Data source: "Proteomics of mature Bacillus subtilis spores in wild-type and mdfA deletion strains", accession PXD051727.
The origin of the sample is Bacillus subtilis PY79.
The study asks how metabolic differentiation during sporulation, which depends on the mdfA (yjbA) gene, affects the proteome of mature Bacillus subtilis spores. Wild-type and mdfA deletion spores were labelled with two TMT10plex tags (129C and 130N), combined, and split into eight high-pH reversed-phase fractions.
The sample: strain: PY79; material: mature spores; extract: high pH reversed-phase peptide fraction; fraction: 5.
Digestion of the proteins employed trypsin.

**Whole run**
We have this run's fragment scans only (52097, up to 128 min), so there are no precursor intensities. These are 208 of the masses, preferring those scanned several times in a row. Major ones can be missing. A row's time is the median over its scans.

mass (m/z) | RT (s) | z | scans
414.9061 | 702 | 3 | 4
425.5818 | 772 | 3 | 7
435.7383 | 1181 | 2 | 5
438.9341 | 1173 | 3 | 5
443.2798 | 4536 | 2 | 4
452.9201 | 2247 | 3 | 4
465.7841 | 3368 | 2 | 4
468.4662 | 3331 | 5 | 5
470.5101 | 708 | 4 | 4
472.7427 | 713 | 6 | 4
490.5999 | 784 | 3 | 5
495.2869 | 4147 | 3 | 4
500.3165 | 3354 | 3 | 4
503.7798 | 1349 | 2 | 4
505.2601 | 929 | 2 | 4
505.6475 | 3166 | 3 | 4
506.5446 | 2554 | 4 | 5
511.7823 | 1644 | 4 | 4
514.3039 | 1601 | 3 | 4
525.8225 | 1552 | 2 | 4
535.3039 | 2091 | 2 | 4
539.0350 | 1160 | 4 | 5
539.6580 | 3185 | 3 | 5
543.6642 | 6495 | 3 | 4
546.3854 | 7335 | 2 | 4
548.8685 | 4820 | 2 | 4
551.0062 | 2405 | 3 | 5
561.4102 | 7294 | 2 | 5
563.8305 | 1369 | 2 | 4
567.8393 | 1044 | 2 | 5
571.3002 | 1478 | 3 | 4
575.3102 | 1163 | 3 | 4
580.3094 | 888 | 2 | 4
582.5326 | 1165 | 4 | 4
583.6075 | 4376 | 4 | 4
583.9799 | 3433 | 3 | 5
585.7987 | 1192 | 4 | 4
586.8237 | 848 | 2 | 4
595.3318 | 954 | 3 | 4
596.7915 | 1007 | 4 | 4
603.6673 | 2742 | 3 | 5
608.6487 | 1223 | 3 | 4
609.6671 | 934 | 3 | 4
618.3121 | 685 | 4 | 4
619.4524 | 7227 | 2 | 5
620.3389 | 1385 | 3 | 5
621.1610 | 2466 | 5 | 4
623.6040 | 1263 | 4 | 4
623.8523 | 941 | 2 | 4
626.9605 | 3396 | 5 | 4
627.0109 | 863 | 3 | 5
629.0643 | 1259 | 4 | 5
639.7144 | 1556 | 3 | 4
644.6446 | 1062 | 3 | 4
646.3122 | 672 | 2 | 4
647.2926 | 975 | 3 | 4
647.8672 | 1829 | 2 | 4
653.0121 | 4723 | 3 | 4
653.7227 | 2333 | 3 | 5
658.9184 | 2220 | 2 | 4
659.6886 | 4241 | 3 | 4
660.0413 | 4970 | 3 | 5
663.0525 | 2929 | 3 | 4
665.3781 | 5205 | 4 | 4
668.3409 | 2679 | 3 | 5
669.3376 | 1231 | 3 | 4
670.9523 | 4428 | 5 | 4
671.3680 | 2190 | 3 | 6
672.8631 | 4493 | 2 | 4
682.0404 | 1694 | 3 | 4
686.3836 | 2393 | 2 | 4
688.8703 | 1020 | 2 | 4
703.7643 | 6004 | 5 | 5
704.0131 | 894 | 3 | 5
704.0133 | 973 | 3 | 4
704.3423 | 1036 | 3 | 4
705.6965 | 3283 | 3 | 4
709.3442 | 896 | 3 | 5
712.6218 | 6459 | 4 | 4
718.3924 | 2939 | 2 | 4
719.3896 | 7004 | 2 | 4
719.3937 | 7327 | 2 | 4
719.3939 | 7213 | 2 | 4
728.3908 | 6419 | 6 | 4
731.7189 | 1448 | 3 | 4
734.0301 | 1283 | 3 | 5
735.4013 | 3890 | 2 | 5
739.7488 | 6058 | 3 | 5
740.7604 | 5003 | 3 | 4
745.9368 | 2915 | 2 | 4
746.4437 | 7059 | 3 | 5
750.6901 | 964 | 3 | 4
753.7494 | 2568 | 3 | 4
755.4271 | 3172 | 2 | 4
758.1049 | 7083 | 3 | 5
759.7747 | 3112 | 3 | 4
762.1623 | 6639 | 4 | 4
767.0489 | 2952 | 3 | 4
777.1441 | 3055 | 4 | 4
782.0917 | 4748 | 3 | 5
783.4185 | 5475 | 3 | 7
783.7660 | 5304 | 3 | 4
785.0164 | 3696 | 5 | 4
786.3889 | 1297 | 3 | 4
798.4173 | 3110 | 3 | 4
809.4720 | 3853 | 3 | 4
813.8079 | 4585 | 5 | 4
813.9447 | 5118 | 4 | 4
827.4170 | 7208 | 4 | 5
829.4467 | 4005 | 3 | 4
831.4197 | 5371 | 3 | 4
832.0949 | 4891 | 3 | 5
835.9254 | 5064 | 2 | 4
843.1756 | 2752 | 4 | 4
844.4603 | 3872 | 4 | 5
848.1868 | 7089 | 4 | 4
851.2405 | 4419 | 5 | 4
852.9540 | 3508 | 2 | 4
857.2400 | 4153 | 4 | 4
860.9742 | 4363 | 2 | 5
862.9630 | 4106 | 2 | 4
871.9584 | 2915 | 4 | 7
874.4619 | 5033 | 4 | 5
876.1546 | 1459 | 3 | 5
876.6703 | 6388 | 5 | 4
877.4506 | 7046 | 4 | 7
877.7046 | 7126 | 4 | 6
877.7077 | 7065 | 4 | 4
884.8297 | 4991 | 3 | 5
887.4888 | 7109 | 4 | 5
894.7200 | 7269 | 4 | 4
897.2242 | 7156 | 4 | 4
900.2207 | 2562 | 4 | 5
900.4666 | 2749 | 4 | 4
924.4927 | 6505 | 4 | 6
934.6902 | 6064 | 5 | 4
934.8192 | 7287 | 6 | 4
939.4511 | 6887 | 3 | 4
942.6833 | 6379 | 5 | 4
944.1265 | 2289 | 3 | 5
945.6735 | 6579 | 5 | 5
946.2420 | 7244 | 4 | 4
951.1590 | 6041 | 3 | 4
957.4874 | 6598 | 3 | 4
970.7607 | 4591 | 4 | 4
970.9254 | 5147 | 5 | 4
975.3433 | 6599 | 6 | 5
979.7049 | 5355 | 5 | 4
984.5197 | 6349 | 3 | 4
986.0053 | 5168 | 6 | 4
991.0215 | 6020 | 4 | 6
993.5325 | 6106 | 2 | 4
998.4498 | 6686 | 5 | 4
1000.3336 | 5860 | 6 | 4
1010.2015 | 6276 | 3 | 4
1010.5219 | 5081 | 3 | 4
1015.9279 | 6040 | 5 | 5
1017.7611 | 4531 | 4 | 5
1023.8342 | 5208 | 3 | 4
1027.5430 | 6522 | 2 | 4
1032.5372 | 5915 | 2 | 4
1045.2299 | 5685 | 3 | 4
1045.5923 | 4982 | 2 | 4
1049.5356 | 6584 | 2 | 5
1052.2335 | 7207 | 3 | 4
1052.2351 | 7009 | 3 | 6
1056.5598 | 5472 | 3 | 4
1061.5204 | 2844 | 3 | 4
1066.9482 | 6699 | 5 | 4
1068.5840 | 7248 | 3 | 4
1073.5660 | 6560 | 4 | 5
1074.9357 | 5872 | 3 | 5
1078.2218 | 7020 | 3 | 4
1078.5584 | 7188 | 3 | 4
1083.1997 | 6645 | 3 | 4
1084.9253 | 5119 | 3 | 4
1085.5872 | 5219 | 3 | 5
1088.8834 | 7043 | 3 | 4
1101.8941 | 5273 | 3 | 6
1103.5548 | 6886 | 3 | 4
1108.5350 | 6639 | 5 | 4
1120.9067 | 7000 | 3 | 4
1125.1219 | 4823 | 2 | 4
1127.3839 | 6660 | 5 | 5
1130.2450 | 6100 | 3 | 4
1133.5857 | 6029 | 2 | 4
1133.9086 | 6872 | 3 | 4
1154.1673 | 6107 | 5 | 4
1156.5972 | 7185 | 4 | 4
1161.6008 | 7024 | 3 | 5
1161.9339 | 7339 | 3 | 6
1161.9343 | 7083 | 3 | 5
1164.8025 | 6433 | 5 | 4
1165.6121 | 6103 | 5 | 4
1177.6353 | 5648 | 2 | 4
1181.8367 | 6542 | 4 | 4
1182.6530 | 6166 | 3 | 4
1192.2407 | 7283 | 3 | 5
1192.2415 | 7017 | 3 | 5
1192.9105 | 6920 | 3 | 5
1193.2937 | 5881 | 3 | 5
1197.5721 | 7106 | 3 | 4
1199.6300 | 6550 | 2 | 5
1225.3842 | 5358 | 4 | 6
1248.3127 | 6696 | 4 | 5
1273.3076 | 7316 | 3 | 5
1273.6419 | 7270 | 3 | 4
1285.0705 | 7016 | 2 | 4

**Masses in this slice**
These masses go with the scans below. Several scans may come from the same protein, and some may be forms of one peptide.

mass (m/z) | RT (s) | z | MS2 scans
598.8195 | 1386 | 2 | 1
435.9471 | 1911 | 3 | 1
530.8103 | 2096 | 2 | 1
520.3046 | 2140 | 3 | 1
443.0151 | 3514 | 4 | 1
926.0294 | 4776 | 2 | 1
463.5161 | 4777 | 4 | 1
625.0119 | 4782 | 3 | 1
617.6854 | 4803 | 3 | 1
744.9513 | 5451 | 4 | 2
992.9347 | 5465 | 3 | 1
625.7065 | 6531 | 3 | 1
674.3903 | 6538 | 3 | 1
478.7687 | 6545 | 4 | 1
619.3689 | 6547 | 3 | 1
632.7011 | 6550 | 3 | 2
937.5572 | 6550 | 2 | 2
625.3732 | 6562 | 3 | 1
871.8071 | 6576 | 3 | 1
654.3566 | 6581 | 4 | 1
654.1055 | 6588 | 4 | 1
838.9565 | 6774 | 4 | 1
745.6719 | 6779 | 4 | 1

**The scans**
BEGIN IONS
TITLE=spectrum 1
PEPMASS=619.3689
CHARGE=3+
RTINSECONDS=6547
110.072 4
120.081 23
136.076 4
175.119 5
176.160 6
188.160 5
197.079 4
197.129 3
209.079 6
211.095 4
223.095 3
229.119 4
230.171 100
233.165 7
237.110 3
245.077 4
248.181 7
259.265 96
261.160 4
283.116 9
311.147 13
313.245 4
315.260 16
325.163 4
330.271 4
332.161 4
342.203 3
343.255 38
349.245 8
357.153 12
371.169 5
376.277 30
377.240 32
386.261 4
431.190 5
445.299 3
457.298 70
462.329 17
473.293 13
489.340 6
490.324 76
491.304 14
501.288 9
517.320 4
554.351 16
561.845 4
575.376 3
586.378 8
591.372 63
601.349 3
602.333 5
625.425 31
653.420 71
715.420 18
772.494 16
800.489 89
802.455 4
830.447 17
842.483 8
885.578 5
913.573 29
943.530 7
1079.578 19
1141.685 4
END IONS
Sequence: [TMT6plex]-LNPVFLLDEID[Dehydrated]K[TMT6plex]
Certainty: uncertain, 45%
Competing matches: [TMT6plex]-LNPVFLLDE[Dehydrated]IDK[TMT6plex] (uncertain, 40%); something unlisted (outside chance, 15%)
From: Lon protease 1 (lon1, P37945)
Marked peaks, assuming the first: F immonium (120.08), internal PV (197.13), internal LD (229.12), whole tag (230.17), internal FL-CO (233.17), internal DE (245.08), internal FL (261.16), a1 (315.26), internal LLD (342.20), b1 (343.26), y1 (376.28), b2 (457.30), y2 (473.29), b3 (554.35), y3 (586.38), a4 (625.43), b4 (653.42), y4 (715.42), a5 (772.49), b5 (800.49), y5 (830.45), a6 (885.58), b6 (913.57), y6 (943.53), b8 (1141.69)

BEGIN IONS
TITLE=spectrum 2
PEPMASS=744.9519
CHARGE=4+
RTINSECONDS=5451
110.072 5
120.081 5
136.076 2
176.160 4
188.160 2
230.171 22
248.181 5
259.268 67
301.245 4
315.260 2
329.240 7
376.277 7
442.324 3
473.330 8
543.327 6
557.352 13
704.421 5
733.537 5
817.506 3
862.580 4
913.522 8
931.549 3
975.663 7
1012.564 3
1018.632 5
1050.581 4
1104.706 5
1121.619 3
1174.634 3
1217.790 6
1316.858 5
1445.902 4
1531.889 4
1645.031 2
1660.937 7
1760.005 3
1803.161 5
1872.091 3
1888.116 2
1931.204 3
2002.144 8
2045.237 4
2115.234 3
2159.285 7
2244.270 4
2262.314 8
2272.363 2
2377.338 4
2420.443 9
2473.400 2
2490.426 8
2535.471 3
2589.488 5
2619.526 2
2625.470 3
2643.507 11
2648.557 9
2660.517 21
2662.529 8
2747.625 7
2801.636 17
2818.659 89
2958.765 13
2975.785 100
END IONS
Sequence: [TMT6plex]-VIDFINNEK[TMT6plex]EVLEIEK[TMT6plex]K[TMT6plex]
Certainty: secure, 99%
Competing matches: n/a
From: Lon protease 1 (lon1, P37945)
Marked peaks: F immonium (120.08), whole tag (230.17), a1 (301.25), b1 (329.24), y1 (376.28), b2 (442.32), b3 (557.35), b4 (704.42), y2 (733.54), b5 (817.51), y3 (862.58), b6 (931.55), y4 (975.66), y5 (1104.71), b8 (1174.63), y6 (1217.79), y7 (1316.86), y8 (1445.90), b9 (1531.89), b10 (1660.94), b11 (1760.01), y9 (1803.16), b13 (2002.14), b14 (2115.23), b15 (2244.27), y14 (2420.44), y15 (2535.47), y16 (2648.56)

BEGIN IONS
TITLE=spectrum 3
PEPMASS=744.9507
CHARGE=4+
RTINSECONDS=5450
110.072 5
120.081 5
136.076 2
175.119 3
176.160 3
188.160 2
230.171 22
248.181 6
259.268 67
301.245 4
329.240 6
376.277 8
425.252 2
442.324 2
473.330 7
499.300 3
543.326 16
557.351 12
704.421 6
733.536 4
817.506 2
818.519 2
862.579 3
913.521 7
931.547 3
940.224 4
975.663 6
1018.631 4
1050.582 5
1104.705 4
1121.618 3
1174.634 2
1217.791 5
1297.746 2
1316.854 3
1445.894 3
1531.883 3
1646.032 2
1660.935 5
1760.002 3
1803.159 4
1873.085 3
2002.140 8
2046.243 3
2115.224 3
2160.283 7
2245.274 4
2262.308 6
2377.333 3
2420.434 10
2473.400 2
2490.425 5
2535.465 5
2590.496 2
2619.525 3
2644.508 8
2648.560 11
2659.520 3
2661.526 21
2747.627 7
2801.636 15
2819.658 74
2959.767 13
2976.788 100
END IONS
The same precursor as scan 2 and at about the same time. Shared peaks include scan 2's y5, y6, y7, y8, y9, y14, y15 and y16.
Sequence: [TMT6plex]-VIDFINNEK[TMT6plex]EVLEIEK[TMT6plex]K[TMT6plex]
Certainty: secure, 99%
Competing matches: n/a
From: Lon protease 1 (lon1, P37945)
Marked peaks: F immonium (120.08), whole tag (230.17), a1 (301.25), b1 (329.24), y1 (376.28), b2 (442.32), b3 (557.35), b4 (704.42), y2 (733.54), b5 (817.51), y3 (862.58), b6 (931.55), y4 (975.66), y5 (1104.71), b8 (1174.63), y6 (1217.79), y7 (1316.85), y8 (1445.89), b9 (1531.88), b10 (1660.94), b11 (1760.00), y9 (1803.16), b12 (1873.09), b13 (2002.14), y11 (2046.24), b14 (2115.22), y12 (2160.28), y14 (2420.43), y15 (2535.47), y16 (2648.56), precursor (2976.79)

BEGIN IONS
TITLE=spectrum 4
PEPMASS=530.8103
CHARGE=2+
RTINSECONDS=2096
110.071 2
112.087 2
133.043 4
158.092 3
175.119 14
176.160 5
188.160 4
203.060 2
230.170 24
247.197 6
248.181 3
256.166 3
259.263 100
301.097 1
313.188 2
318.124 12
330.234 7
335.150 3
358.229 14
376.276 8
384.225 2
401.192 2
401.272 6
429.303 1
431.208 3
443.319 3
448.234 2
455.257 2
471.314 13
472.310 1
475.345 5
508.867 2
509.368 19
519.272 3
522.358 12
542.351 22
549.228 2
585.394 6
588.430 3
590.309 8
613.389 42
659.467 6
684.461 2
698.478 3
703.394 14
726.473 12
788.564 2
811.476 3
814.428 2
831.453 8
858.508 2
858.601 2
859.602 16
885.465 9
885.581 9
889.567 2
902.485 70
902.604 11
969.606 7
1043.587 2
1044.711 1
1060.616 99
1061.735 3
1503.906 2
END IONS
Sequence: [TMT6plex]-QLAAIC[Carbamidomethyl]R
Certainty: secure, 99%
Competing matches: n/a
From: Lon protease 1 (lon1, P37945)
Marked peaks: R-NH3 immonium (112.09), C(cam) immonium (133.04), y1-NH3 (158.09), y1 (175.12), whole tag (230.17), internal LAA (256.17), y2-NH3 (318.12), a1 (330.23), y2 (335.15), b1 (358.23), y3-NH3 (431.21), a2 (443.32), y3 (448.23), b2 (471.31), y4 (519.27), b3 (542.35), a4 (585.39), y5 (590.31), b4 (613.39), a5 (698.48), y6 (703.39), b5 (726.47), precursor (1060.62)

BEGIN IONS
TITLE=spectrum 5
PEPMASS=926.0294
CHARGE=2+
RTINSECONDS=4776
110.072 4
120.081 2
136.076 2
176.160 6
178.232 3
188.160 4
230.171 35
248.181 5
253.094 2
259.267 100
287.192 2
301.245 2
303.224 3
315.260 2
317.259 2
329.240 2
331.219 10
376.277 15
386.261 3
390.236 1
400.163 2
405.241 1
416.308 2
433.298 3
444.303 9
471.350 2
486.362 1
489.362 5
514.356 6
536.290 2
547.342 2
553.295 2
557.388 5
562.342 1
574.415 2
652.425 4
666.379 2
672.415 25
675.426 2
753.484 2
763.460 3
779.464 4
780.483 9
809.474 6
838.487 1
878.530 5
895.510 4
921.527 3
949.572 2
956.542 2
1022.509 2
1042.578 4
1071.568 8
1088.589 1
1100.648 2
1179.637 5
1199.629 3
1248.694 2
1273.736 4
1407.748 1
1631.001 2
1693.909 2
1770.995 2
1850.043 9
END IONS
Sequence: [TMT6plex]-TLLDHFDQYIK[TMT6plex]
Certainty: probable, 90%
Competing matches: n/a
From: Lon protease 1 (lon1, P37945)
Marked peaks: H immonium (110.07), F immonium (120.08), Y immonium (136.08), whole tag (230.17), a1 (303.22), b1 (331.22), y1 (376.28), internal DHF (400.16), b5++ (405.24), a2 (416.31), b2 (444.30), y2-H2O (471.35), y2 (489.36), b7++ (536.29), b3 (557.39), y3 (652.43), b4 (672.42), y4-NH3 (763.46), y4 (780.48), b5 (809.47), y5 (895.51), b6 (956.54), y6 (1042.58), b7 (1071.57), y7 (1179.64), b8 (1199.63), y9 (1407.75)

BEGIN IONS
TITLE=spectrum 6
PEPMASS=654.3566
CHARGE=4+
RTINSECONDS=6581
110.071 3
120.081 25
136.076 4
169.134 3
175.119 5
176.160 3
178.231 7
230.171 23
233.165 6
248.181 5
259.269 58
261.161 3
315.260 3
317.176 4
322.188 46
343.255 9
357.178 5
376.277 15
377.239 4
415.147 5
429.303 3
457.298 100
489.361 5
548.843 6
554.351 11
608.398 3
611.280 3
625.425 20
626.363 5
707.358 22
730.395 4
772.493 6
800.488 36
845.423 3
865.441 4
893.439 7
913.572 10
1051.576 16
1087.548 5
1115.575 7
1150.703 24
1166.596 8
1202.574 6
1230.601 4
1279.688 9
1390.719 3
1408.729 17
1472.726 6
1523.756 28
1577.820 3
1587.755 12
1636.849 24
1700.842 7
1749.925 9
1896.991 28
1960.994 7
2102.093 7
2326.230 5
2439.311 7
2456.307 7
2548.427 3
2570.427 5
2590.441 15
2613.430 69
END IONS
Sequence: [TMT6plex]-LNPVFLLDEIDK[TMT6plex]M[Oxidation]SSDFR isolated at M+1
Certainty: secure, 99%
Competing matches: n/a
From: Lon protease 1 (lon1, P37945)
Marked peaks: F immonium (120.08), y1 (175.12), whole tag (230.17), a1 (315.26), y2 (322.19), b1 (343.26), a2 (429.30), b2 (457.30), b3 (554.35), y5 (611.28), internal DK[TMT6plex]M[Oxidation]S (707.36), a5 (772.49), b5 (800.49), b6 (913.57), y7-CH4SO (1051.58), y7 (1115.58), y8-CH4SO (1166.60), y8 (1230.60), y9-CH4SO (1279.69), y10-CH4SO (1408.73), y10 (1472.73), y11-CH4SO (1523.76), y11 (1587.76), y12-CH4SO (1636.85), y12 (1700.84), y13-CH4SO (1749.93), y14-CH4SO (1896.99), y14 (1960.99), b17 (2439.31)

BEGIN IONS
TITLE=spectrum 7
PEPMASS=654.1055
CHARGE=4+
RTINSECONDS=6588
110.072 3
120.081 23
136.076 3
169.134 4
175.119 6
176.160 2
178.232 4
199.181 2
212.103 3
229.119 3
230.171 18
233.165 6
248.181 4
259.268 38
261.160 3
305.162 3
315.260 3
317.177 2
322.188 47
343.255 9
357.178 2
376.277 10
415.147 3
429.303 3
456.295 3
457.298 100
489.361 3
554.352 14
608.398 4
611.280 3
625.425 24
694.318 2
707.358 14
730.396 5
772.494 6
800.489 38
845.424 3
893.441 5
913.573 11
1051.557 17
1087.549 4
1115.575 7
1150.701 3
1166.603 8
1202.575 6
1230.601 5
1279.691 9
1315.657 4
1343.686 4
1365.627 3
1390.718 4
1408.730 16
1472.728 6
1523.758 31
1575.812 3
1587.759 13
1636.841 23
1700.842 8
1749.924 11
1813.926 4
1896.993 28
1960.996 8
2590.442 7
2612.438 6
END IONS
Sequence: [TMT6plex]-LNPVFLLDEIDK[TMT6plex]M[Oxidation]SSDFR
Certainty: secure, 99%
Competing matches: n/a
From: Lon protease 1 (lon1, P37945)
Marked peaks: F immonium (120.08), y1 (175.12), internal NP (212.10), internal LD (229.12), whole tag (230.17), internal FL-CO (233.17), internal FL (261.16), y2-NH3 (305.16), a1 (315.26), y2 (322.19), b1 (343.26), a2 (429.30), b2 (457.30), b3 (554.35), y5 (611.28), y6-CH4SO (694.32), internal DK[TMT6plex]M[Oxidation]S (707.36), a5 (772.49), b5 (800.49), b6 (913.57), y7 (1115.58), y8-CH4SO (1166.60), y8 (1230.60), y9-CH4SO (1279.69), y9 (1343.69), y10-CH4SO (1408.73), y10 (1472.73), y11-CH4SO (1523.76), y11 (1587.76), y12-CH4SO (1636.84), y12 (1700.84), y13-CH4SO (1749.92), y13 (1813.93), y14-CH4SO (1896.99), y14 (1961.00)

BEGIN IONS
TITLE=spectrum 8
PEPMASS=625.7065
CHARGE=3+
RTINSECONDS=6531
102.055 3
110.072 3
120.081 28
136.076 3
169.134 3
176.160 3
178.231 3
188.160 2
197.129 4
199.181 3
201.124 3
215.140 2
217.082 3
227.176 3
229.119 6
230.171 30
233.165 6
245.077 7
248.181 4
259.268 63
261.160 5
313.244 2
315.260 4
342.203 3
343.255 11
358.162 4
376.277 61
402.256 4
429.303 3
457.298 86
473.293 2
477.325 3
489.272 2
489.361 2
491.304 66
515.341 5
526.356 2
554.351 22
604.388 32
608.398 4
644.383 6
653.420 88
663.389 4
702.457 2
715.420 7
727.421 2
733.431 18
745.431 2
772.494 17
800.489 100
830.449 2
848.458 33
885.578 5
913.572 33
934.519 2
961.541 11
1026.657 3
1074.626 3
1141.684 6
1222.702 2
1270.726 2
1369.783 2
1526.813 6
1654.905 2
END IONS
Sequence: [TMT6plex]-LNPVFLLDEIDK[TMT6plex] isolated at M+1
Certainty: secure, 99%
Competing matches: n/a
From: Lon protease 1 (lon1, P37945)
Marked peaks: E immonium (102.06), F immonium (120.08), internal PV-CO (169.13), internal PV (197.13), internal LL-CO (199.18), internal LD-CO (201.12), internal DE-CO (217.08), internal LL (227.18), internal LD (229.12), whole tag (230.17), internal FL-CO (233.17), internal DE (245.08), internal FL (261.16), a1 (315.26), internal LLD (342.20), b1 (343.26), internal LDE (358.16), y1 (376.28), a2 (429.30), b2 (457.30), y2-H2O (473.29), internal FLLD (489.27), y2 (491.30), a3 (526.36), b3 (554.35), y3 (604.39), b4 (653.42), y4-H2O (715.42), y4 (733.43), a5 (772.49), b5 (800.49), y5-H2O (830.45), y5 (848.46), a6 (885.58), b6 (913.57), y6 (961.54), b7 (1026.66), y7 (1074.63), b8 (1141.68), b9 (1270.73)

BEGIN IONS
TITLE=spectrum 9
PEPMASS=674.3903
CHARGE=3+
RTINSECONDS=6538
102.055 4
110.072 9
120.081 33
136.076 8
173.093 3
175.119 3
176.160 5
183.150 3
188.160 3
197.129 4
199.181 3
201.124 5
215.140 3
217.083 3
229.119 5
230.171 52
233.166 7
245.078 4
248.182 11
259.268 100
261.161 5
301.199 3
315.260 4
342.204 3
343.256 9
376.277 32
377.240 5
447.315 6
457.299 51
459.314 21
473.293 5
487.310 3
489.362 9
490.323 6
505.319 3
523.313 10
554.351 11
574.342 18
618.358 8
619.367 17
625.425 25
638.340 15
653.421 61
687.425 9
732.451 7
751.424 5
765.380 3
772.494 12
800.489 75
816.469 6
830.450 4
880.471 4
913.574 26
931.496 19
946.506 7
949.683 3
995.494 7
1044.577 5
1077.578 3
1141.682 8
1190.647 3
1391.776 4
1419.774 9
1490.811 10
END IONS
Against scan 7, the neutral mass is about 592.24 Da lighter. The peaks in common include scan 7's b1, b2, b3, b5 and b6. Shifted by that mass: scan 7's y10 to 880.47 (y5 here), y11 to 995.49 (y6 here).
Sequence: [TMT6plex]-LNPVFLLDEIDK[TMT6plex]M[Oxidation]
Certainty: probable, 90%
Competing matches: n/a
From: Lon protease 1 (lon1, P37945)
Marked peaks: E immonium (102.06), F immonium (120.08), whole tag (230.17), a1 (315.26), internal LLD (342.20), b1 (343.26), b2 (457.30), y2-CH4SO (459.31), y2 (523.31), b3 (554.35), y3-CH4SO (574.34), a4 (625.43), y3 (638.34), b4 (653.42), y4-CH4SO (687.43), y4 (751.42), a5 (772.49), b5 (800.49), y5-CH4SO (816.47), y5 (880.47), b6 (913.57), y6-CH4SO (931.50), y6 (995.49), y7-CH4SO (1044.58), b8 (1141.68)

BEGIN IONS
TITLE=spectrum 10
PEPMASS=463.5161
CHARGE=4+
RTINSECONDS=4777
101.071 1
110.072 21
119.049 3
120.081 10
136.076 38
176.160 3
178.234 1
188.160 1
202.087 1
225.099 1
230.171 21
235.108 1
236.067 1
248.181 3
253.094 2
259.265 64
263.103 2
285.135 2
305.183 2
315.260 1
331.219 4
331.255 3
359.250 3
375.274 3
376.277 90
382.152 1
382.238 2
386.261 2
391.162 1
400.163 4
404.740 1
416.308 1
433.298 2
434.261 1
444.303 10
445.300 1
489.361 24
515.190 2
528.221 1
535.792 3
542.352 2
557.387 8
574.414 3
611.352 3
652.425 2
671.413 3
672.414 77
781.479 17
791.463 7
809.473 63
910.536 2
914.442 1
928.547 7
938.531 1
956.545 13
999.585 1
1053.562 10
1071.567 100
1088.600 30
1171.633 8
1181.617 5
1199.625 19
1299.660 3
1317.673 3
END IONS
Same neutral mass as scan 5, in a different charge state and at about the same time. The peaks in common include that scan's b4, b5, b6, b7, b8, y1, y2 and y3.
Sequence: [TMT6plex]-TLLDHFDQYIK[TMT6plex]
Certainty: secure, 99%
Competing matches: n/a
From: Lon protease 1 (lon1, P37945)
Marked peaks: Q immonium (101.07), H immonium (110.07), F immonium (120.08), Y immonium (136.08), internal DH-CO (225.10), whole tag (230.17), internal FD-CO (235.11), internal DH (253.09), internal FD (263.10), internal HF (285.14), b1 (331.22), y1-NH3 (359.25), y1 (376.28), internal FDQ (391.16), internal DHF (400.16), a2 (416.31), b2 (444.30), y2 (489.36), internal DHFD (515.19), internal HFDQ (528.22), b3 (557.39), y3 (652.43), b4 (672.41), a5 (781.48), b5-H2O (791.46), b5 (809.47), a6 (928.55), b6-H2O (938.53), b6 (956.55), b7-H2O (1053.56), b7 (1071.57), a8 (1171.63), b8-H2O (1181.62), b8 (1199.63)

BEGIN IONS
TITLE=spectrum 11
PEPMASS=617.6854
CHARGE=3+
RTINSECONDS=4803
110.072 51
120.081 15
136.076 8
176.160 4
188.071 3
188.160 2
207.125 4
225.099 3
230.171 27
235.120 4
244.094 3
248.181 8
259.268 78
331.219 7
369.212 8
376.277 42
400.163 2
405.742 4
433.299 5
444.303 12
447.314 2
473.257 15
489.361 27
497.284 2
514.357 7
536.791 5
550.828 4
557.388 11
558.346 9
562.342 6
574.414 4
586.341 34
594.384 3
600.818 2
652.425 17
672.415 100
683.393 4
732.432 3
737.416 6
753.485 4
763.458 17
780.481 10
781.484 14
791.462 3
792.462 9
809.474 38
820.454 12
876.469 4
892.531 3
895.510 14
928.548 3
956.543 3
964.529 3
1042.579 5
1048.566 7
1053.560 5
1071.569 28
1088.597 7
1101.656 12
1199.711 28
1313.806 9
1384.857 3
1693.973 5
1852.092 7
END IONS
Same neutral mass as scan 10, at another charge and at about the same time. Recurring here: that scan's b3, b4, b5, b6, b7, y1, y2 and y3.
Sequence: [TMT6plex]-TLLDHFDQYIK[TMT6plex]
Certainty: secure, 99%
Competing matches: n/a
From: Lon protease 1 (lon1, P37945)
Marked peaks: H immonium (110.07), F immonium (120.08), Y immonium (136.08), whole tag (230.17), internal DQ (244.09), b1 (331.22), y1 (376.28), internal DHF (400.16), b2 (444.30), y2 (489.36), b3 (557.39), y3 (652.43), b4 (672.42), y4-NH3 (763.46), y4 (780.48), a5 (781.48), b5-H2O (791.46), b5 (809.47), y5 (895.51), a6 (928.55), b6 (956.54), y6 (1042.58), b7-H2O (1053.56), b7 (1071.57)

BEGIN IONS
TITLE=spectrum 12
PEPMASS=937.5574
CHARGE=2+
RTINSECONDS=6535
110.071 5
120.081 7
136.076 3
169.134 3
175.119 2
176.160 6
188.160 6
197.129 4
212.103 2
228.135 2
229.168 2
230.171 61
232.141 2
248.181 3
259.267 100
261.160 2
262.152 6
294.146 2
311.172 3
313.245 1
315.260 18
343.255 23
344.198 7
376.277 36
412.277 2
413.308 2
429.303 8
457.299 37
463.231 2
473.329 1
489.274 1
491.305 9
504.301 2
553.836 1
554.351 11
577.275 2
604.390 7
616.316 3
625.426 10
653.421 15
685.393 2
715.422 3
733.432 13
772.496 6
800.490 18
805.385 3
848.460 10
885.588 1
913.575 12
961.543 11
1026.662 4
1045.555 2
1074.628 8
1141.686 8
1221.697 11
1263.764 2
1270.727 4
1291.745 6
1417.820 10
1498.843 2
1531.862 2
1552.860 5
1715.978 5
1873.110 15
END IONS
Compared with scan 9, this peptide measures about 147.05 Da lighter. Recurring here: that scan's b1, b2, b3, b4, b5, b6 and b8. Shifted by that mass: scan 9's y4 to 604.39 (y3 here), y5 to 733.43 (y4 here), y6 to 848.46 (y5 here).
Sequence: [TMT6plex]-LNPVFLLDEIDK[TMT6plex]
Certainty: secure, 99%
Competing matches: n/a
From: Lon protease 1 (lon1, P37945)
Marked peaks: F immonium (120.08), internal PV-CO (169.13), internal PV (197.13), internal NP (212.10), whole tag (230.17), internal FL (261.16), internal NPV (311.17), a1 (315.26), b1 (343.26), internal PVF (344.20), y1 (376.28), a2 (429.30), b2 (457.30), internal FLLD (489.27), y2 (491.31), b3 (554.35), y3 (604.39), a4 (625.43), b4 (653.42), internal PVFLLD (685.39), y4-H2O (715.42), y4 (733.43), a5 (772.50), b5 (800.49), y5 (848.46), b6 (913.58), y6 (961.54), b7 (1026.66), y7 (1074.63), b8 (1141.69), y8 (1221.70), b9 (1270.73), y10 (1417.82), b11 (1498.84), y11 (1531.86)

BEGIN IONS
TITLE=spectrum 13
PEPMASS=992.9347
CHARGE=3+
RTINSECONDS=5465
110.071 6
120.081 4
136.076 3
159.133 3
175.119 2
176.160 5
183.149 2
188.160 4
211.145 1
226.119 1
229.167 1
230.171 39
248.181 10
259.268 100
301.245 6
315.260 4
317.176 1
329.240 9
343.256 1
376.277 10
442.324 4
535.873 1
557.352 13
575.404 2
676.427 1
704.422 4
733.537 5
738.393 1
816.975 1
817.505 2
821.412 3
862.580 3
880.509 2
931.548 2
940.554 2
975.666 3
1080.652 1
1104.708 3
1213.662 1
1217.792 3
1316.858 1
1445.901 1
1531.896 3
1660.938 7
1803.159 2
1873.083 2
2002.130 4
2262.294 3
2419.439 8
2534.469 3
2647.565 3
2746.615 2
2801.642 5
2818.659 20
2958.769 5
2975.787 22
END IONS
The same neutral mass as scan 2, in a different charge state and at about the same time. Shared peaks include scan 2's y2, y3, y4, y5, y6, y7, y8 and y9.
Sequence: [TMT6plex]-VIDFINNEK[TMT6plex]EVLEIEK[TMT6plex]K[TMT6plex]
Certainty: secure, 99%
Competing matches: n/a
From: Lon protease 1 (lon1, P37945)
Marked peaks: F immonium (120.08), whole tag (230.17), a1 (301.25), b1 (329.24), y1 (376.28), b2 (442.32), b3 (557.35), a4 (676.43), b4 (704.42), y2 (733.54), b5 (817.51), y3 (862.58), b11++ (880.51), b6 (931.55), y4 (975.67), y12++ (1080.65), y5 (1104.71), y6 (1217.79), y7 (1316.86), y8 (1445.90), b9 (1531.90), b10 (1660.94), y9 (1803.16), b12 (1873.08), b13 (2002.13)

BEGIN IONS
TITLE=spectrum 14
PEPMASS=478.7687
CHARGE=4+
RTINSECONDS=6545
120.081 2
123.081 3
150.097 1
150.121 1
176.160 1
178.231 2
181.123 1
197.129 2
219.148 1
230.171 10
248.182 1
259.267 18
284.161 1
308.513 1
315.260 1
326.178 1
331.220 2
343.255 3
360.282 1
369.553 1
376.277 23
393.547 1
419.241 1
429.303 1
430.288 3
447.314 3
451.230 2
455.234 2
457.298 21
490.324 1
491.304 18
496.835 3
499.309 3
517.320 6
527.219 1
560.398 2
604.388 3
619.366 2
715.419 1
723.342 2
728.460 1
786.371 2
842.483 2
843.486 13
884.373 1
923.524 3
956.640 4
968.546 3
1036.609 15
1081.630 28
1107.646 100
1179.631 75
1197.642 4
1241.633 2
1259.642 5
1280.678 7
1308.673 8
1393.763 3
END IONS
Relative to scan 12, this peptide measures about 37.95 Da heavier. Recurring here: that scan's b1, b2, y1, y2 and y3. Shifted by that mass: scan 12's b8 to 1179.63, b9 to 1308.67, y8 to 1259.64.
Sequence: [TMT6plex]-LNPVFLLDEIDK[TMT6plex] and a calcium ion in place of two protons (+37.947 Da), position not fixed by the fragments
Certainty: probable, 90%
Competing matches: n/a
From: Lon protease 1 (lon1, P37945)
Marked peaks: F immonium (120.08), whole tag (230.17), a1 (315.26), b1 (343.26), y1 (376.28), a2 (429.30), b2 (457.30), y2 (491.30), internal FLLD[Cation:Ca] (527.22), y3 (604.39), y4-H2O (715.42), internal PVFLLD[Cation:Ca] (723.34), b8 (1179.63), y8-H2O (1241.63), y8 (1259.64), a9 (1280.68), b9 (1308.67)

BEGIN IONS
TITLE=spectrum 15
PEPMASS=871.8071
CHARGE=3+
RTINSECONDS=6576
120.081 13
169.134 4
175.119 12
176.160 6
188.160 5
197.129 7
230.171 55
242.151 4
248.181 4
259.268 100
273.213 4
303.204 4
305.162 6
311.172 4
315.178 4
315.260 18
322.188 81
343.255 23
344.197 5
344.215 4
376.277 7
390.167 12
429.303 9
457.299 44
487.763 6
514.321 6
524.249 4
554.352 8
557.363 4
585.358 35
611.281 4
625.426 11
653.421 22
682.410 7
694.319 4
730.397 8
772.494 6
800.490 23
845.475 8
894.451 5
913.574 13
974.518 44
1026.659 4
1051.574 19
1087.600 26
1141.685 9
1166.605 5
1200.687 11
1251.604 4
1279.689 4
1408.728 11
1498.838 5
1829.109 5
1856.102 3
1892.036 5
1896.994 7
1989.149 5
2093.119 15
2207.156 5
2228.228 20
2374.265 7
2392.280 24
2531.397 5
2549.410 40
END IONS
The same neutral mass as scan 7, at another charge and at about the same time. Recurring here: scan 7's b1, b2, b3, b5, b6, y1, y2 and y5.
Sequence: [TMT6plex]-LNPVFLLDEIDK[TMT6plex]M[Oxidation]SSDFR
Certainty: secure, 99%
Competing matches: n/a
From: Lon protease 1 (lon1, P37945)
Marked peaks: F immonium (120.08), y1 (175.12), whole tag (230.17), y2-NH3 (305.16), internal NPV (311.17), a1 (315.26), y2 (322.19), b1 (343.26), internal PVF (344.20), a2 (429.30), b2 (457.30), y4 (524.25), b3 (554.35), y5 (611.28), a4 (625.43), b4 (653.42), y6-CH4SO (694.32), a5 (772.49), b5 (800.49), b6 (913.57), b7 (1026.66), y7-CH4SO (1051.57), b8 (1141.69), y8-CH4SO (1166.61), y9-CH4SO (1279.69), y10-CH4SO (1408.73), b11 (1498.84), b12 (1856.10), y14-CH4SO (1896.99), y16-CH4SO (2093.12), y17-CH4SO (2207.16), b16-CH4SO (2228.23)

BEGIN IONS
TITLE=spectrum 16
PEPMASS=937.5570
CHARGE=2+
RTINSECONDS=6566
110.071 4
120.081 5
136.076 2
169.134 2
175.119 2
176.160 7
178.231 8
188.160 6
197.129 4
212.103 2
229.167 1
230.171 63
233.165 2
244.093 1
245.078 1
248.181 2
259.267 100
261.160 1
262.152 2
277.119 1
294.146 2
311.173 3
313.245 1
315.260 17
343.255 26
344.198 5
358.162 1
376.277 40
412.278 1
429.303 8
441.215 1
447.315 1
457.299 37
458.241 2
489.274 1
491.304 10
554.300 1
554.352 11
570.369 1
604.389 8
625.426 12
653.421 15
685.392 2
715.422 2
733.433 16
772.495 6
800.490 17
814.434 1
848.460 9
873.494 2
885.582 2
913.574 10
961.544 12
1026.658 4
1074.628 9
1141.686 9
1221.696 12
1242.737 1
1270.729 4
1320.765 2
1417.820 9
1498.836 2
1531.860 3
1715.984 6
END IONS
The same precursor as scan 12. The peaks in common include scan 12's y3, y4, y5, y6, y7, y8, y10 and y11.
Sequence: [TMT6plex]-LNPVFLLDEIDK[TMT6plex]
Certainty: secure, 99%
Competing matches: n/a
From: Lon protease 1 (lon1, P37945)
Marked peaks: F immonium (120.08), internal PV-CO (169.13), internal PV (197.13), internal NP (212.10), whole tag (230.17), internal FL-CO (233.17), internal DE (245.08), internal FL (261.16), internal NPV (311.17), a1 (315.26), b1 (343.26), internal PVF (344.20), internal LDE (358.16), y1 (376.28), a2 (429.30), b2 (457.30), internal NPVF (458.24), internal FLLD (489.27), y2 (491.30), b3 (554.35), internal PVFLL (570.37), y3 (604.39), a4 (625.43), b4 (653.42), internal PVFLLD (685.39), y4-H2O (715.42), y4 (733.43), a5 (772.50), b5 (800.49), y5 (848.46), a6 (885.58), b6 (913.57), y6 (961.54), b7 (1026.66), y7 (1074.63), b8 (1141.69), y8 (1221.70), a9 (1242.74), b9 (1270.73), y9 (1320.77), y10 (1417.82), b11 (1498.84), y11 (1531.86)

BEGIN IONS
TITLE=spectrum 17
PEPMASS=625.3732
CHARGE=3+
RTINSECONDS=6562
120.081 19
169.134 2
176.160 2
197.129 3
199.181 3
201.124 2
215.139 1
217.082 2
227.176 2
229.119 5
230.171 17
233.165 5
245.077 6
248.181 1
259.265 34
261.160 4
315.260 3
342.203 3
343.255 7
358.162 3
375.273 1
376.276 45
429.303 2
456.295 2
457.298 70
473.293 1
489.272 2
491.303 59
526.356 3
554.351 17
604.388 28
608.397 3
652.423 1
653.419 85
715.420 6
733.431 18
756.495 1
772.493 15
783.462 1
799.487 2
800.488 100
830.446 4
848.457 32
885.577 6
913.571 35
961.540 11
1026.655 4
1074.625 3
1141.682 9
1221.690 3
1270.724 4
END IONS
The same neutral mass as scan 16, in a different charge state and at about the same time. Recurring here: that scan's y1, y2, y3, y4, y5, y6, y7 and y8.
Sequence: [TMT6plex]-LNPVFLLDEIDK[TMT6plex]
Certainty: secure, 99%
Competing matches: n/a
From: Lon protease 1 (lon1, P37945)
Marked peaks: F immonium (120.08), internal PV-CO (169.13), internal PV (197.13), internal LL-CO (199.18), internal LD-CO (201.12), internal DE-CO (217.08), internal LL (227.18), internal LD (229.12), whole tag (230.17), internal FL-CO (233.17), internal DE (245.08), internal FL (261.16), a1 (315.26), internal LLD (342.20), b1 (343.26), internal LDE (358.16), y1 (376.28), a2 (429.30), b2 (457.30), y2-H2O (473.29), internal FLLD (489.27), y2 (491.30), a3 (526.36), b3 (554.35), y3 (604.39), b4 (653.42), y4-H2O (715.42), y4 (733.43), a5 (772.49), b5-NH3 (783.46), b5 (800.49), y5-H2O (830.45), y5 (848.46), a6 (885.58), b6 (913.57), y6 (961.54), b7 (1026.66), y7 (1074.63), b8 (1141.68), y8 (1221.69), b9 (1270.72)

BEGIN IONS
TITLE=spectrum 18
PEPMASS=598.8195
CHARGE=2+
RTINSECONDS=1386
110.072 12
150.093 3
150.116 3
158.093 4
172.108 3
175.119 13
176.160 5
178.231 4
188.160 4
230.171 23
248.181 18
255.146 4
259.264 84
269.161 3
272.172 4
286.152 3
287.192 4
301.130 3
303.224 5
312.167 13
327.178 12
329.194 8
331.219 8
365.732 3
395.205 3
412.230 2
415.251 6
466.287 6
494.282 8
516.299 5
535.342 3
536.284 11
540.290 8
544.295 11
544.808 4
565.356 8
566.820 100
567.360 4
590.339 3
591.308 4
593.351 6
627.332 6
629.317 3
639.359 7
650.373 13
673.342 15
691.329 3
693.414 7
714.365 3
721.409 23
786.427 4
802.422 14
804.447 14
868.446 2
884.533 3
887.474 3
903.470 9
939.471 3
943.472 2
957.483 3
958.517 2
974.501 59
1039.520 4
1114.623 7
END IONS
Sequence: [TMT6plex]-TYVGAM[Oxidation]PGR
Certainty: secure, 98%
Competing matches: n/a
From: Lon protease 1 (lon1, P37945)
Marked peaks: y1-NH3 (158.09), y1 (175.12), whole tag (230.17), a1 (303.22), y3-NH3 (312.17), y3 (329.19), b1 (331.22), y4-CH4SO (412.23), a2 (466.29), b2 (494.28), y6-CH4SO (540.29), a3 (565.36), precursor-CH4SO++ (566.82), b3 (593.35), y7-CH4SO (639.36), b4 (650.37), a5 (693.41), b5 (721.41), y8-CH4SO (802.42), b6-CH4SO (804.45), b6 (868.45), b8-CH4SO (958.52)

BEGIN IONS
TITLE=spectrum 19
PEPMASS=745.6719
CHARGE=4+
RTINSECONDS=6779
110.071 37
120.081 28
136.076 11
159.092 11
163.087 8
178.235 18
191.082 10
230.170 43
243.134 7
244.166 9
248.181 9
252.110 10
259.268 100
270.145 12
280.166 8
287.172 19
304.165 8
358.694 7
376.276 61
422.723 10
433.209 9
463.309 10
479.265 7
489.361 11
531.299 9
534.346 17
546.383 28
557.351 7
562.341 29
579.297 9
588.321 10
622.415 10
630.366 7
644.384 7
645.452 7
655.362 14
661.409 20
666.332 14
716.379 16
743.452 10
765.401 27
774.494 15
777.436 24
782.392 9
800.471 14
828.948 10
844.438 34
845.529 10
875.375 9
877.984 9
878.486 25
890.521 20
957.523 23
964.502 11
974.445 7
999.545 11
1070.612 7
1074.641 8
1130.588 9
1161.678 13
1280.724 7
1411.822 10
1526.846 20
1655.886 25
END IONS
Sequence: [TMT6plex]-EGLTFILASHLDEVLEHALVGEK[TMT6plex] isolated at M+1
Certainty: secure, 99%
Competing matches: n/a
From: Lon protease 1 (lon1, P37945)
Marked peaks: H immonium (110.07), F immonium (120.08), whole tag (230.17), y1 (376.28), internal VLEH (479.27), y3 (562.34), b4 (630.37), y4-NH3 (644.38), y4 (661.41), y5 (774.49), b5 (777.44), y6 (845.53), b14++ (877.98), b14++ iso1 (878.49), b6 (890.52), b8 (1074.64), b9 (1161.68), b10-H2O (1280.72), b11 (1411.82), b12 (1526.85), b13 (1655.89)

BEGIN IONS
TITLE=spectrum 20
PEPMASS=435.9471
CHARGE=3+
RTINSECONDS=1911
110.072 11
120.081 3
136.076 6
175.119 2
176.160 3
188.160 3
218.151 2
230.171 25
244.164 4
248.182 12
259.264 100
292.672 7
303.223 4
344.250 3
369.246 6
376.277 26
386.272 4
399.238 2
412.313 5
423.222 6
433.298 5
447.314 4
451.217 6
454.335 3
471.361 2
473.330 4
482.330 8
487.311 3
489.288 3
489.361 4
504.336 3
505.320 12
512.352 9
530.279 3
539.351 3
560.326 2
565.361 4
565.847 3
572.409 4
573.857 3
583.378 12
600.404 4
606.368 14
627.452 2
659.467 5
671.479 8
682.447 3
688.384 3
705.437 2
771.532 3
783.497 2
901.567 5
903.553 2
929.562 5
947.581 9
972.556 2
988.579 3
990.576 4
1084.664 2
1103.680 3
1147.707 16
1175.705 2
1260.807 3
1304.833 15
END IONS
Sequence: [TMT6plex]-RITVTEK[TMT6plex] isolated at M+1
Certainty: secure, 99%
Competing matches: n/a
From: Lon protease 1 (lon1, P37945)
Marked peaks: whole tag (230.17), y1 (376.28), b1 (386.27), a2 (471.36), b2-NH3 (482.33), y2-H2O (487.31), y2 (505.32), a3 (572.41), b3-NH3 (583.38), b3 (600.40), y3 (606.37), b4-NH3 (682.45), y4 (705.44), b5-NH3 (783.50), a6 (901.57), b6 (929.56), precursor (1304.83)

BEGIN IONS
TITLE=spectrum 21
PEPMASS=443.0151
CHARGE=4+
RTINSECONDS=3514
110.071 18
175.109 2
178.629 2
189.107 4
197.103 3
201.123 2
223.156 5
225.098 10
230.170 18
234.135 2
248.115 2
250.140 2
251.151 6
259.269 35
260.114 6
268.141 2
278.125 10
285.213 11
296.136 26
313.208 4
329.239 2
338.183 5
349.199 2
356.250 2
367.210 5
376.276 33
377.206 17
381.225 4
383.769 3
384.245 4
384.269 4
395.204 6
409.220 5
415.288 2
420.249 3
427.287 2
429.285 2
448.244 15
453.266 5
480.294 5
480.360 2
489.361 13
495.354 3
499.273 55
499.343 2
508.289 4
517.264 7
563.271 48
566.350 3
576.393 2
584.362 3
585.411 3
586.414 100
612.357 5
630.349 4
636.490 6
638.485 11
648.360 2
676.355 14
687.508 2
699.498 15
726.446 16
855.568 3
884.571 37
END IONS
Sequence: [TMT6plex]-M[Oxidation]ADIVASHLPLK[TMT6plex]
Certainty: secure, 99%
Competing matches: n/a
From: Lon protease 1 (lon1, P37945)
Marked peaks: H immonium (110.07), internal SH-CO (197.10), internal HL-CO (223.16), internal SH (225.10), whole tag (230.17), internal HL (251.15), internal ASH-H2O (278.13), internal ASH (296.14), internal SHL (338.18), y1 (376.28), b1 (377.21), b2-CH4SO (384.25), internal VASH (395.20), internal ASHL (409.22), a2 (420.25), b2 (448.24), y2 (489.36), b3-CH4SO (499.27), b3 (563.27), y3 (586.41), b4-CH4SO (612.36), a4 (648.36), b4 (676.36), y4 (699.50)

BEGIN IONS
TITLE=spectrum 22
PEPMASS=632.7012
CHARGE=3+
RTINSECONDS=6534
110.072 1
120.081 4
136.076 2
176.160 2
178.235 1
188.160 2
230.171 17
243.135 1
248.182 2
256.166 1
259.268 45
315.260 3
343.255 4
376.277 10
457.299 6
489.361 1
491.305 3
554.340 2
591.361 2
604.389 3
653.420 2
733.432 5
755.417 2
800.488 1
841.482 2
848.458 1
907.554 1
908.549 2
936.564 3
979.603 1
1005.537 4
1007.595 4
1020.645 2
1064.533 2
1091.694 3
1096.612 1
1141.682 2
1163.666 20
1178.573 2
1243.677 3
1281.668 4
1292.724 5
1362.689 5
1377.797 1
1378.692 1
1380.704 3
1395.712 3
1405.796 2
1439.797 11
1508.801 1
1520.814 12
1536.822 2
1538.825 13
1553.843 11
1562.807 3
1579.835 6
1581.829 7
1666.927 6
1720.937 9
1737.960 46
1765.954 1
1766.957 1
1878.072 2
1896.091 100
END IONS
Compared with scan 12, the neutral mass is about 21.98 Da heavier. Shared peaks include that scan's b1, b2, b4, b5, y1, y2, y3 and y4. Moved by the same mass: that scan's b8 to 1163.67, b11 to 1520.81, y7 to 1096.61, y8 to 1243.68, y10 to 1439.80.
Sequence: [TMT6plex]-LNPVFLLDEIDK[TMT6plex], carrying a sodium ion in place of a proton (+21.982 Da) at an undetermined site
Certainty: probable, 90%
Competing matches: n/a
From: Lon protease 1 (lon1, P37945)
Marked peaks: F immonium (120.08), whole tag (230.17), a1 (315.26), b1 (343.26), y1 (376.28), b2 (457.30), y2 (491.31), y3 (604.39), b4 (653.42), y4 (733.43), b5 (800.49), y7 (1096.61), b8 (1163.67), y8 (1243.68), a10 (1377.80), b10 (1405.80), y10 (1439.80), b11 (1520.81), y11-NH3 (1536.82), y11 (1553.84), precursor (1896.09)

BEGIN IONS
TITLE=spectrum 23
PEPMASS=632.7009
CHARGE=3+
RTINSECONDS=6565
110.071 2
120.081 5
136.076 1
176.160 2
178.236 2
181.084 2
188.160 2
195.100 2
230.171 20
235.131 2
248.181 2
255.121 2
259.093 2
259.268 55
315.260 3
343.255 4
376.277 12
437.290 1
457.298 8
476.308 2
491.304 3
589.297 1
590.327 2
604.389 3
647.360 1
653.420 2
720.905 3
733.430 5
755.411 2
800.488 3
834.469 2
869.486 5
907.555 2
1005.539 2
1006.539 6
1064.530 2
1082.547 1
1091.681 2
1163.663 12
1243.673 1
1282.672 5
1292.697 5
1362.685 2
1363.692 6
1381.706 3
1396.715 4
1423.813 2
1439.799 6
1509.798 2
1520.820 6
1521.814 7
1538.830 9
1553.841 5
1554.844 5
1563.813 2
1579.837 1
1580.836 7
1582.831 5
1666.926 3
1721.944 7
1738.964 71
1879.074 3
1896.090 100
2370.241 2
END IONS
Same precursor as scan 22. Shared peaks include that scan's b11, y1, y2, y3, y4, y8, y10 and y11.
Sequence: [TMT6plex]-LNPVFLLDEIDK[TMT6plex] plus a sodium ion in place of a proton (+21.982 Da), site not determined
Certainty: probable, 90%
Competing matches: n/a
From: Lon protease 1 (lon1, P37945)
Marked peaks: F immonium (120.08), whole tag (230.17), a1 (315.26), b1 (343.26), y1 (376.28), b2 (457.30), y2 (491.30), y3 (604.39), b4 (653.42), y4 (733.43), b5 (800.49), b8 (1163.66), y8 (1243.67), b9 (1292.70), y10 (1439.80), b11 (1520.82), b11 iso1 (1521.81), y11 (1553.84), y11 iso1 (1554.84), precursor (1896.09)

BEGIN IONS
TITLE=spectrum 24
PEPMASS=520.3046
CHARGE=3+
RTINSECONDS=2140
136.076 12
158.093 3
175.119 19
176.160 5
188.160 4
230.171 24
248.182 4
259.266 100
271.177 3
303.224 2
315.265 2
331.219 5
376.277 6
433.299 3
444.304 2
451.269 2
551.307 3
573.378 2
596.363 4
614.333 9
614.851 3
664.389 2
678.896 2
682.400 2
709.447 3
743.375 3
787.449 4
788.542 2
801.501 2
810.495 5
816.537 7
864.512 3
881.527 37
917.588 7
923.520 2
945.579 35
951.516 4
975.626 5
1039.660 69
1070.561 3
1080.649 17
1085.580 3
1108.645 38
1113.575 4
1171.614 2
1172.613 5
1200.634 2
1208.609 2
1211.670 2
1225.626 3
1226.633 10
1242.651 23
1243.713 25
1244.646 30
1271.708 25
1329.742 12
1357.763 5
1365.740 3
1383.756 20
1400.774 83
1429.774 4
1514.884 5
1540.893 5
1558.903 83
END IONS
Sequence: [TMT6plex]-TQK[TMT6plex]EYYLR
Certainty: secure, 99%
Competing matches: n/a
From: Lon protease 1 (lon1, P37945)
Marked peaks: Y immonium (136.08), y1-NH3 (158.09), y1 (175.12), whole tag (230.17), y2-NH3 (271.18), a1 (303.22), b1 (331.22), y3 (451.27), y4 (614.33), y7++ (614.85), y5 (743.38), a3 (788.54), b3 (816.54), a4 (917.59), b4 (945.58), a5 (1080.65), b5 (1108.65), y7-NH3 (1211.67), a6 (1243.71), b6 (1271.71), precursor (1558.90)

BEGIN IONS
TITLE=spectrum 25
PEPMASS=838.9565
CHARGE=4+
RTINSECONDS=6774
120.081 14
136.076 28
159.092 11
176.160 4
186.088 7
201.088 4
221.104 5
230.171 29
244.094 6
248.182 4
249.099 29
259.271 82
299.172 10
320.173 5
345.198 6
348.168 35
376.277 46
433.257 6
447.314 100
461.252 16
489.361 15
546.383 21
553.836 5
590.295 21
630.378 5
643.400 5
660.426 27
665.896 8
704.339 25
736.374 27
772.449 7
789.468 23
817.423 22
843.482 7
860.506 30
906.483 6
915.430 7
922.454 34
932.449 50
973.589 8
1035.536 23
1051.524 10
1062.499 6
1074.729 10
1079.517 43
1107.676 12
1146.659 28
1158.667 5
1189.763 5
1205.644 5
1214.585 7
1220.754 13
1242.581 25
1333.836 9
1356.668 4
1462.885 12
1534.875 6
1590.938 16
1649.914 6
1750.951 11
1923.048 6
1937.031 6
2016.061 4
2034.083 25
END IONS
Sequence: [TMT6plex]-N[Deamidated]YIDWLVALPWTDETDDK[TMT6plex]LDLK[TMT6plex] isolated at M+1
Certainty: probable, 90%
Competing matches: n/a
From: Lon protease 1 (lon1, P37945)
Marked peaks: Y immonium (136.08), W immonium (159.09), whole tag (230.17), b1 (345.20), y1 (376.28), y2 (489.36), b4 (736.37), b5 (922.45), b6 (1035.54), y5 (1074.73), y6 (1189.76), b8 (1205.64), y9 (1534.88), y10 (1649.91), y11 (1750.95), y12 (1937.03), y13-H2O (2016.06), y13 (2034.08)

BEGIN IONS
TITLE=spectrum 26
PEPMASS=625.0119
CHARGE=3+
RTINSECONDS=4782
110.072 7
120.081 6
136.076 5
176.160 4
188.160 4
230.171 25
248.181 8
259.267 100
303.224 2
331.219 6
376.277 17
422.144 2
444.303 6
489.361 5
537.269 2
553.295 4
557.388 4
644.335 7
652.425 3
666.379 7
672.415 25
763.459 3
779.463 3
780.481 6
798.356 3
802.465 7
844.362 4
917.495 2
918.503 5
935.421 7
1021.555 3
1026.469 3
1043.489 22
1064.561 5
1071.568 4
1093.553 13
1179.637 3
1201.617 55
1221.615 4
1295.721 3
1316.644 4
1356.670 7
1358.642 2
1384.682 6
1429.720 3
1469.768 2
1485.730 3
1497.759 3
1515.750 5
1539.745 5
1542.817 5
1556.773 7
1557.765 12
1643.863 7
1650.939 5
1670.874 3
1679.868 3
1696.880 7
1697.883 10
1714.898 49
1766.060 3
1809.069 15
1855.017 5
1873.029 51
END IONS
Compared with scan 5, this peptide measures about 21.97 Da heavier. Shared peaks include scan 5's b1, b2, b3, b4, y1, y2, y3 and y4. Moved by the same mass: scan 5's b7 to 1093.55, b8 to 1221.62, y5 to 917.50, y6 to 1064.56, y7 to 1201.62.
Sequence: [TMT6plex]-TLLDHFDQYIK[TMT6plex], carrying a sodium ion in place of a proton (+21.982 Da) at an undetermined site
Certainty: probable, 90%
Competing matches: n/a
From: Lon protease 1 (lon1, P37945)
Marked peaks: H immonium (110.07), F immonium (120.08), Y immonium (136.08), whole tag (230.17), a1 (303.22), b1 (331.22), y1 (376.28), internal HFD[Cation:Na] (422.14), b2 (444.30), y2 (489.36), b3 (557.39), y3 (652.43), b4 (672.42), y4-NH3 (763.46), y4 (780.48), y5 (917.50), y6 (1064.56), b7 (1093.55), y7 (1201.62), b8 (1221.62), y8 (1316.64), b9 (1384.68), a10 (1469.77), b10 (1497.76), y10 (1542.82), precursor (1873.03)

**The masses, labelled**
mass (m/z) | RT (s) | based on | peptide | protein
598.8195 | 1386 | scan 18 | [TMT6plex]-TYVGAM[Oxidation]PGR | lon1
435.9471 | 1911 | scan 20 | [TMT6plex]-RITVTEK[TMT6plex] isolated at M+1 | lon1
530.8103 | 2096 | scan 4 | [TMT6plex]-QLAAIC[Carbamidomethyl]R | lon1
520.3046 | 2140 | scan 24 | [TMT6plex]-TQK[TMT6plex]EYYLR | lon1
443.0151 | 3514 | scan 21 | [TMT6plex]-M[Oxidation]ADIVASHLPLK[TMT6plex] | lon1
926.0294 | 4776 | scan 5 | [TMT6plex]-TLLDHFDQYIK[TMT6plex] | lon1
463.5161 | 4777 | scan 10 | [TMT6plex]-TLLDHFDQYIK[TMT6plex] | lon1
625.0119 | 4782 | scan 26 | [TMT6plex]-TLLDHFDQYIK[TMT6plex] and a sodium ion in place of a proton (+21.982 Da), position not fixed by the fragments | lon1
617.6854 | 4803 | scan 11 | [TMT6plex]-TLLDHFDQYIK[TMT6plex] | lon1
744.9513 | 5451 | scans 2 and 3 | [TMT6plex]-VIDFINNEK[TMT6plex]EVLEIEK[TMT6plex]K[TMT6plex] | lon1
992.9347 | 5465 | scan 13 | [TMT6plex]-VIDFINNEK[TMT6plex]EVLEIEK[TMT6plex]K[TMT6plex] | lon1
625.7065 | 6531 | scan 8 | [TMT6plex]-LNPVFLLDEIDK[TMT6plex] isolated at M+1 | lon1
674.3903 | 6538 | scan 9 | [TMT6plex]-LNPVFLLDEIDK[TMT6plex]M[Oxidation] | lon1
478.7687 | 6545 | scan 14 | [TMT6plex]-LNPVFLLDEIDK[TMT6plex] + a calcium ion in place of two protons (+37.947 Da) (site open) | lon1
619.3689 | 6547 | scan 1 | [TMT6plex]-LNPVFLLDEID[Dehydrated]K[TMT6plex] (site uncertain) | lon1
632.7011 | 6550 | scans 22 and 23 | [TMT6plex]-LNPVFLLDEIDK[TMT6plex] and a sodium ion in place of a proton (+21.982 Da), position not fixed by the fragments | lon1
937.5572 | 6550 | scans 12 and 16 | [TMT6plex]-LNPVFLLDEIDK[TMT6plex] | lon1
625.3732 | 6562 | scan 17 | [TMT6plex]-LNPVFLLDEIDK[TMT6plex] | lon1
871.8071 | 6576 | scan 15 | [TMT6plex]-LNPVFLLDEIDK[TMT6plex]M[Oxidation]SSDFR | lon1
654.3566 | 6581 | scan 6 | [TMT6plex]-LNPVFLLDEIDK[TMT6plex]M[Oxidation]SSDFR isolated at M+1 | lon1
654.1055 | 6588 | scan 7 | [TMT6plex]-LNPVFLLDEIDK[TMT6plex]M[Oxidation]SSDFR | lon1
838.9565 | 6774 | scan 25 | [TMT6plex]-N[Deamidated]YIDWLVALPWTDETDDK[TMT6plex]LDLK[TMT6plex] isolated at M+1 | lon1
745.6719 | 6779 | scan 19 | [TMT6plex]-EGLTFILASHLDEVLEHALVGEK[TMT6plex] isolated at M+1 | lon1

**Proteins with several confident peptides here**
- Scans 1, 2, 3, 4, 5, 6, 7, 8, 9, 10, 11, 12, 13, 14, 15, 16, 17, 18, 19, 20, 21, 22, 23, 24, 25 and 26: 12 peptides of Lon protease 1 (lon1, P37945). These scans cover residues 131-141, 163-174, 194-210, 222-229, 291-312, 395-403, 414-431, 546-552, 565-571 and 751-773 of its 774 residues.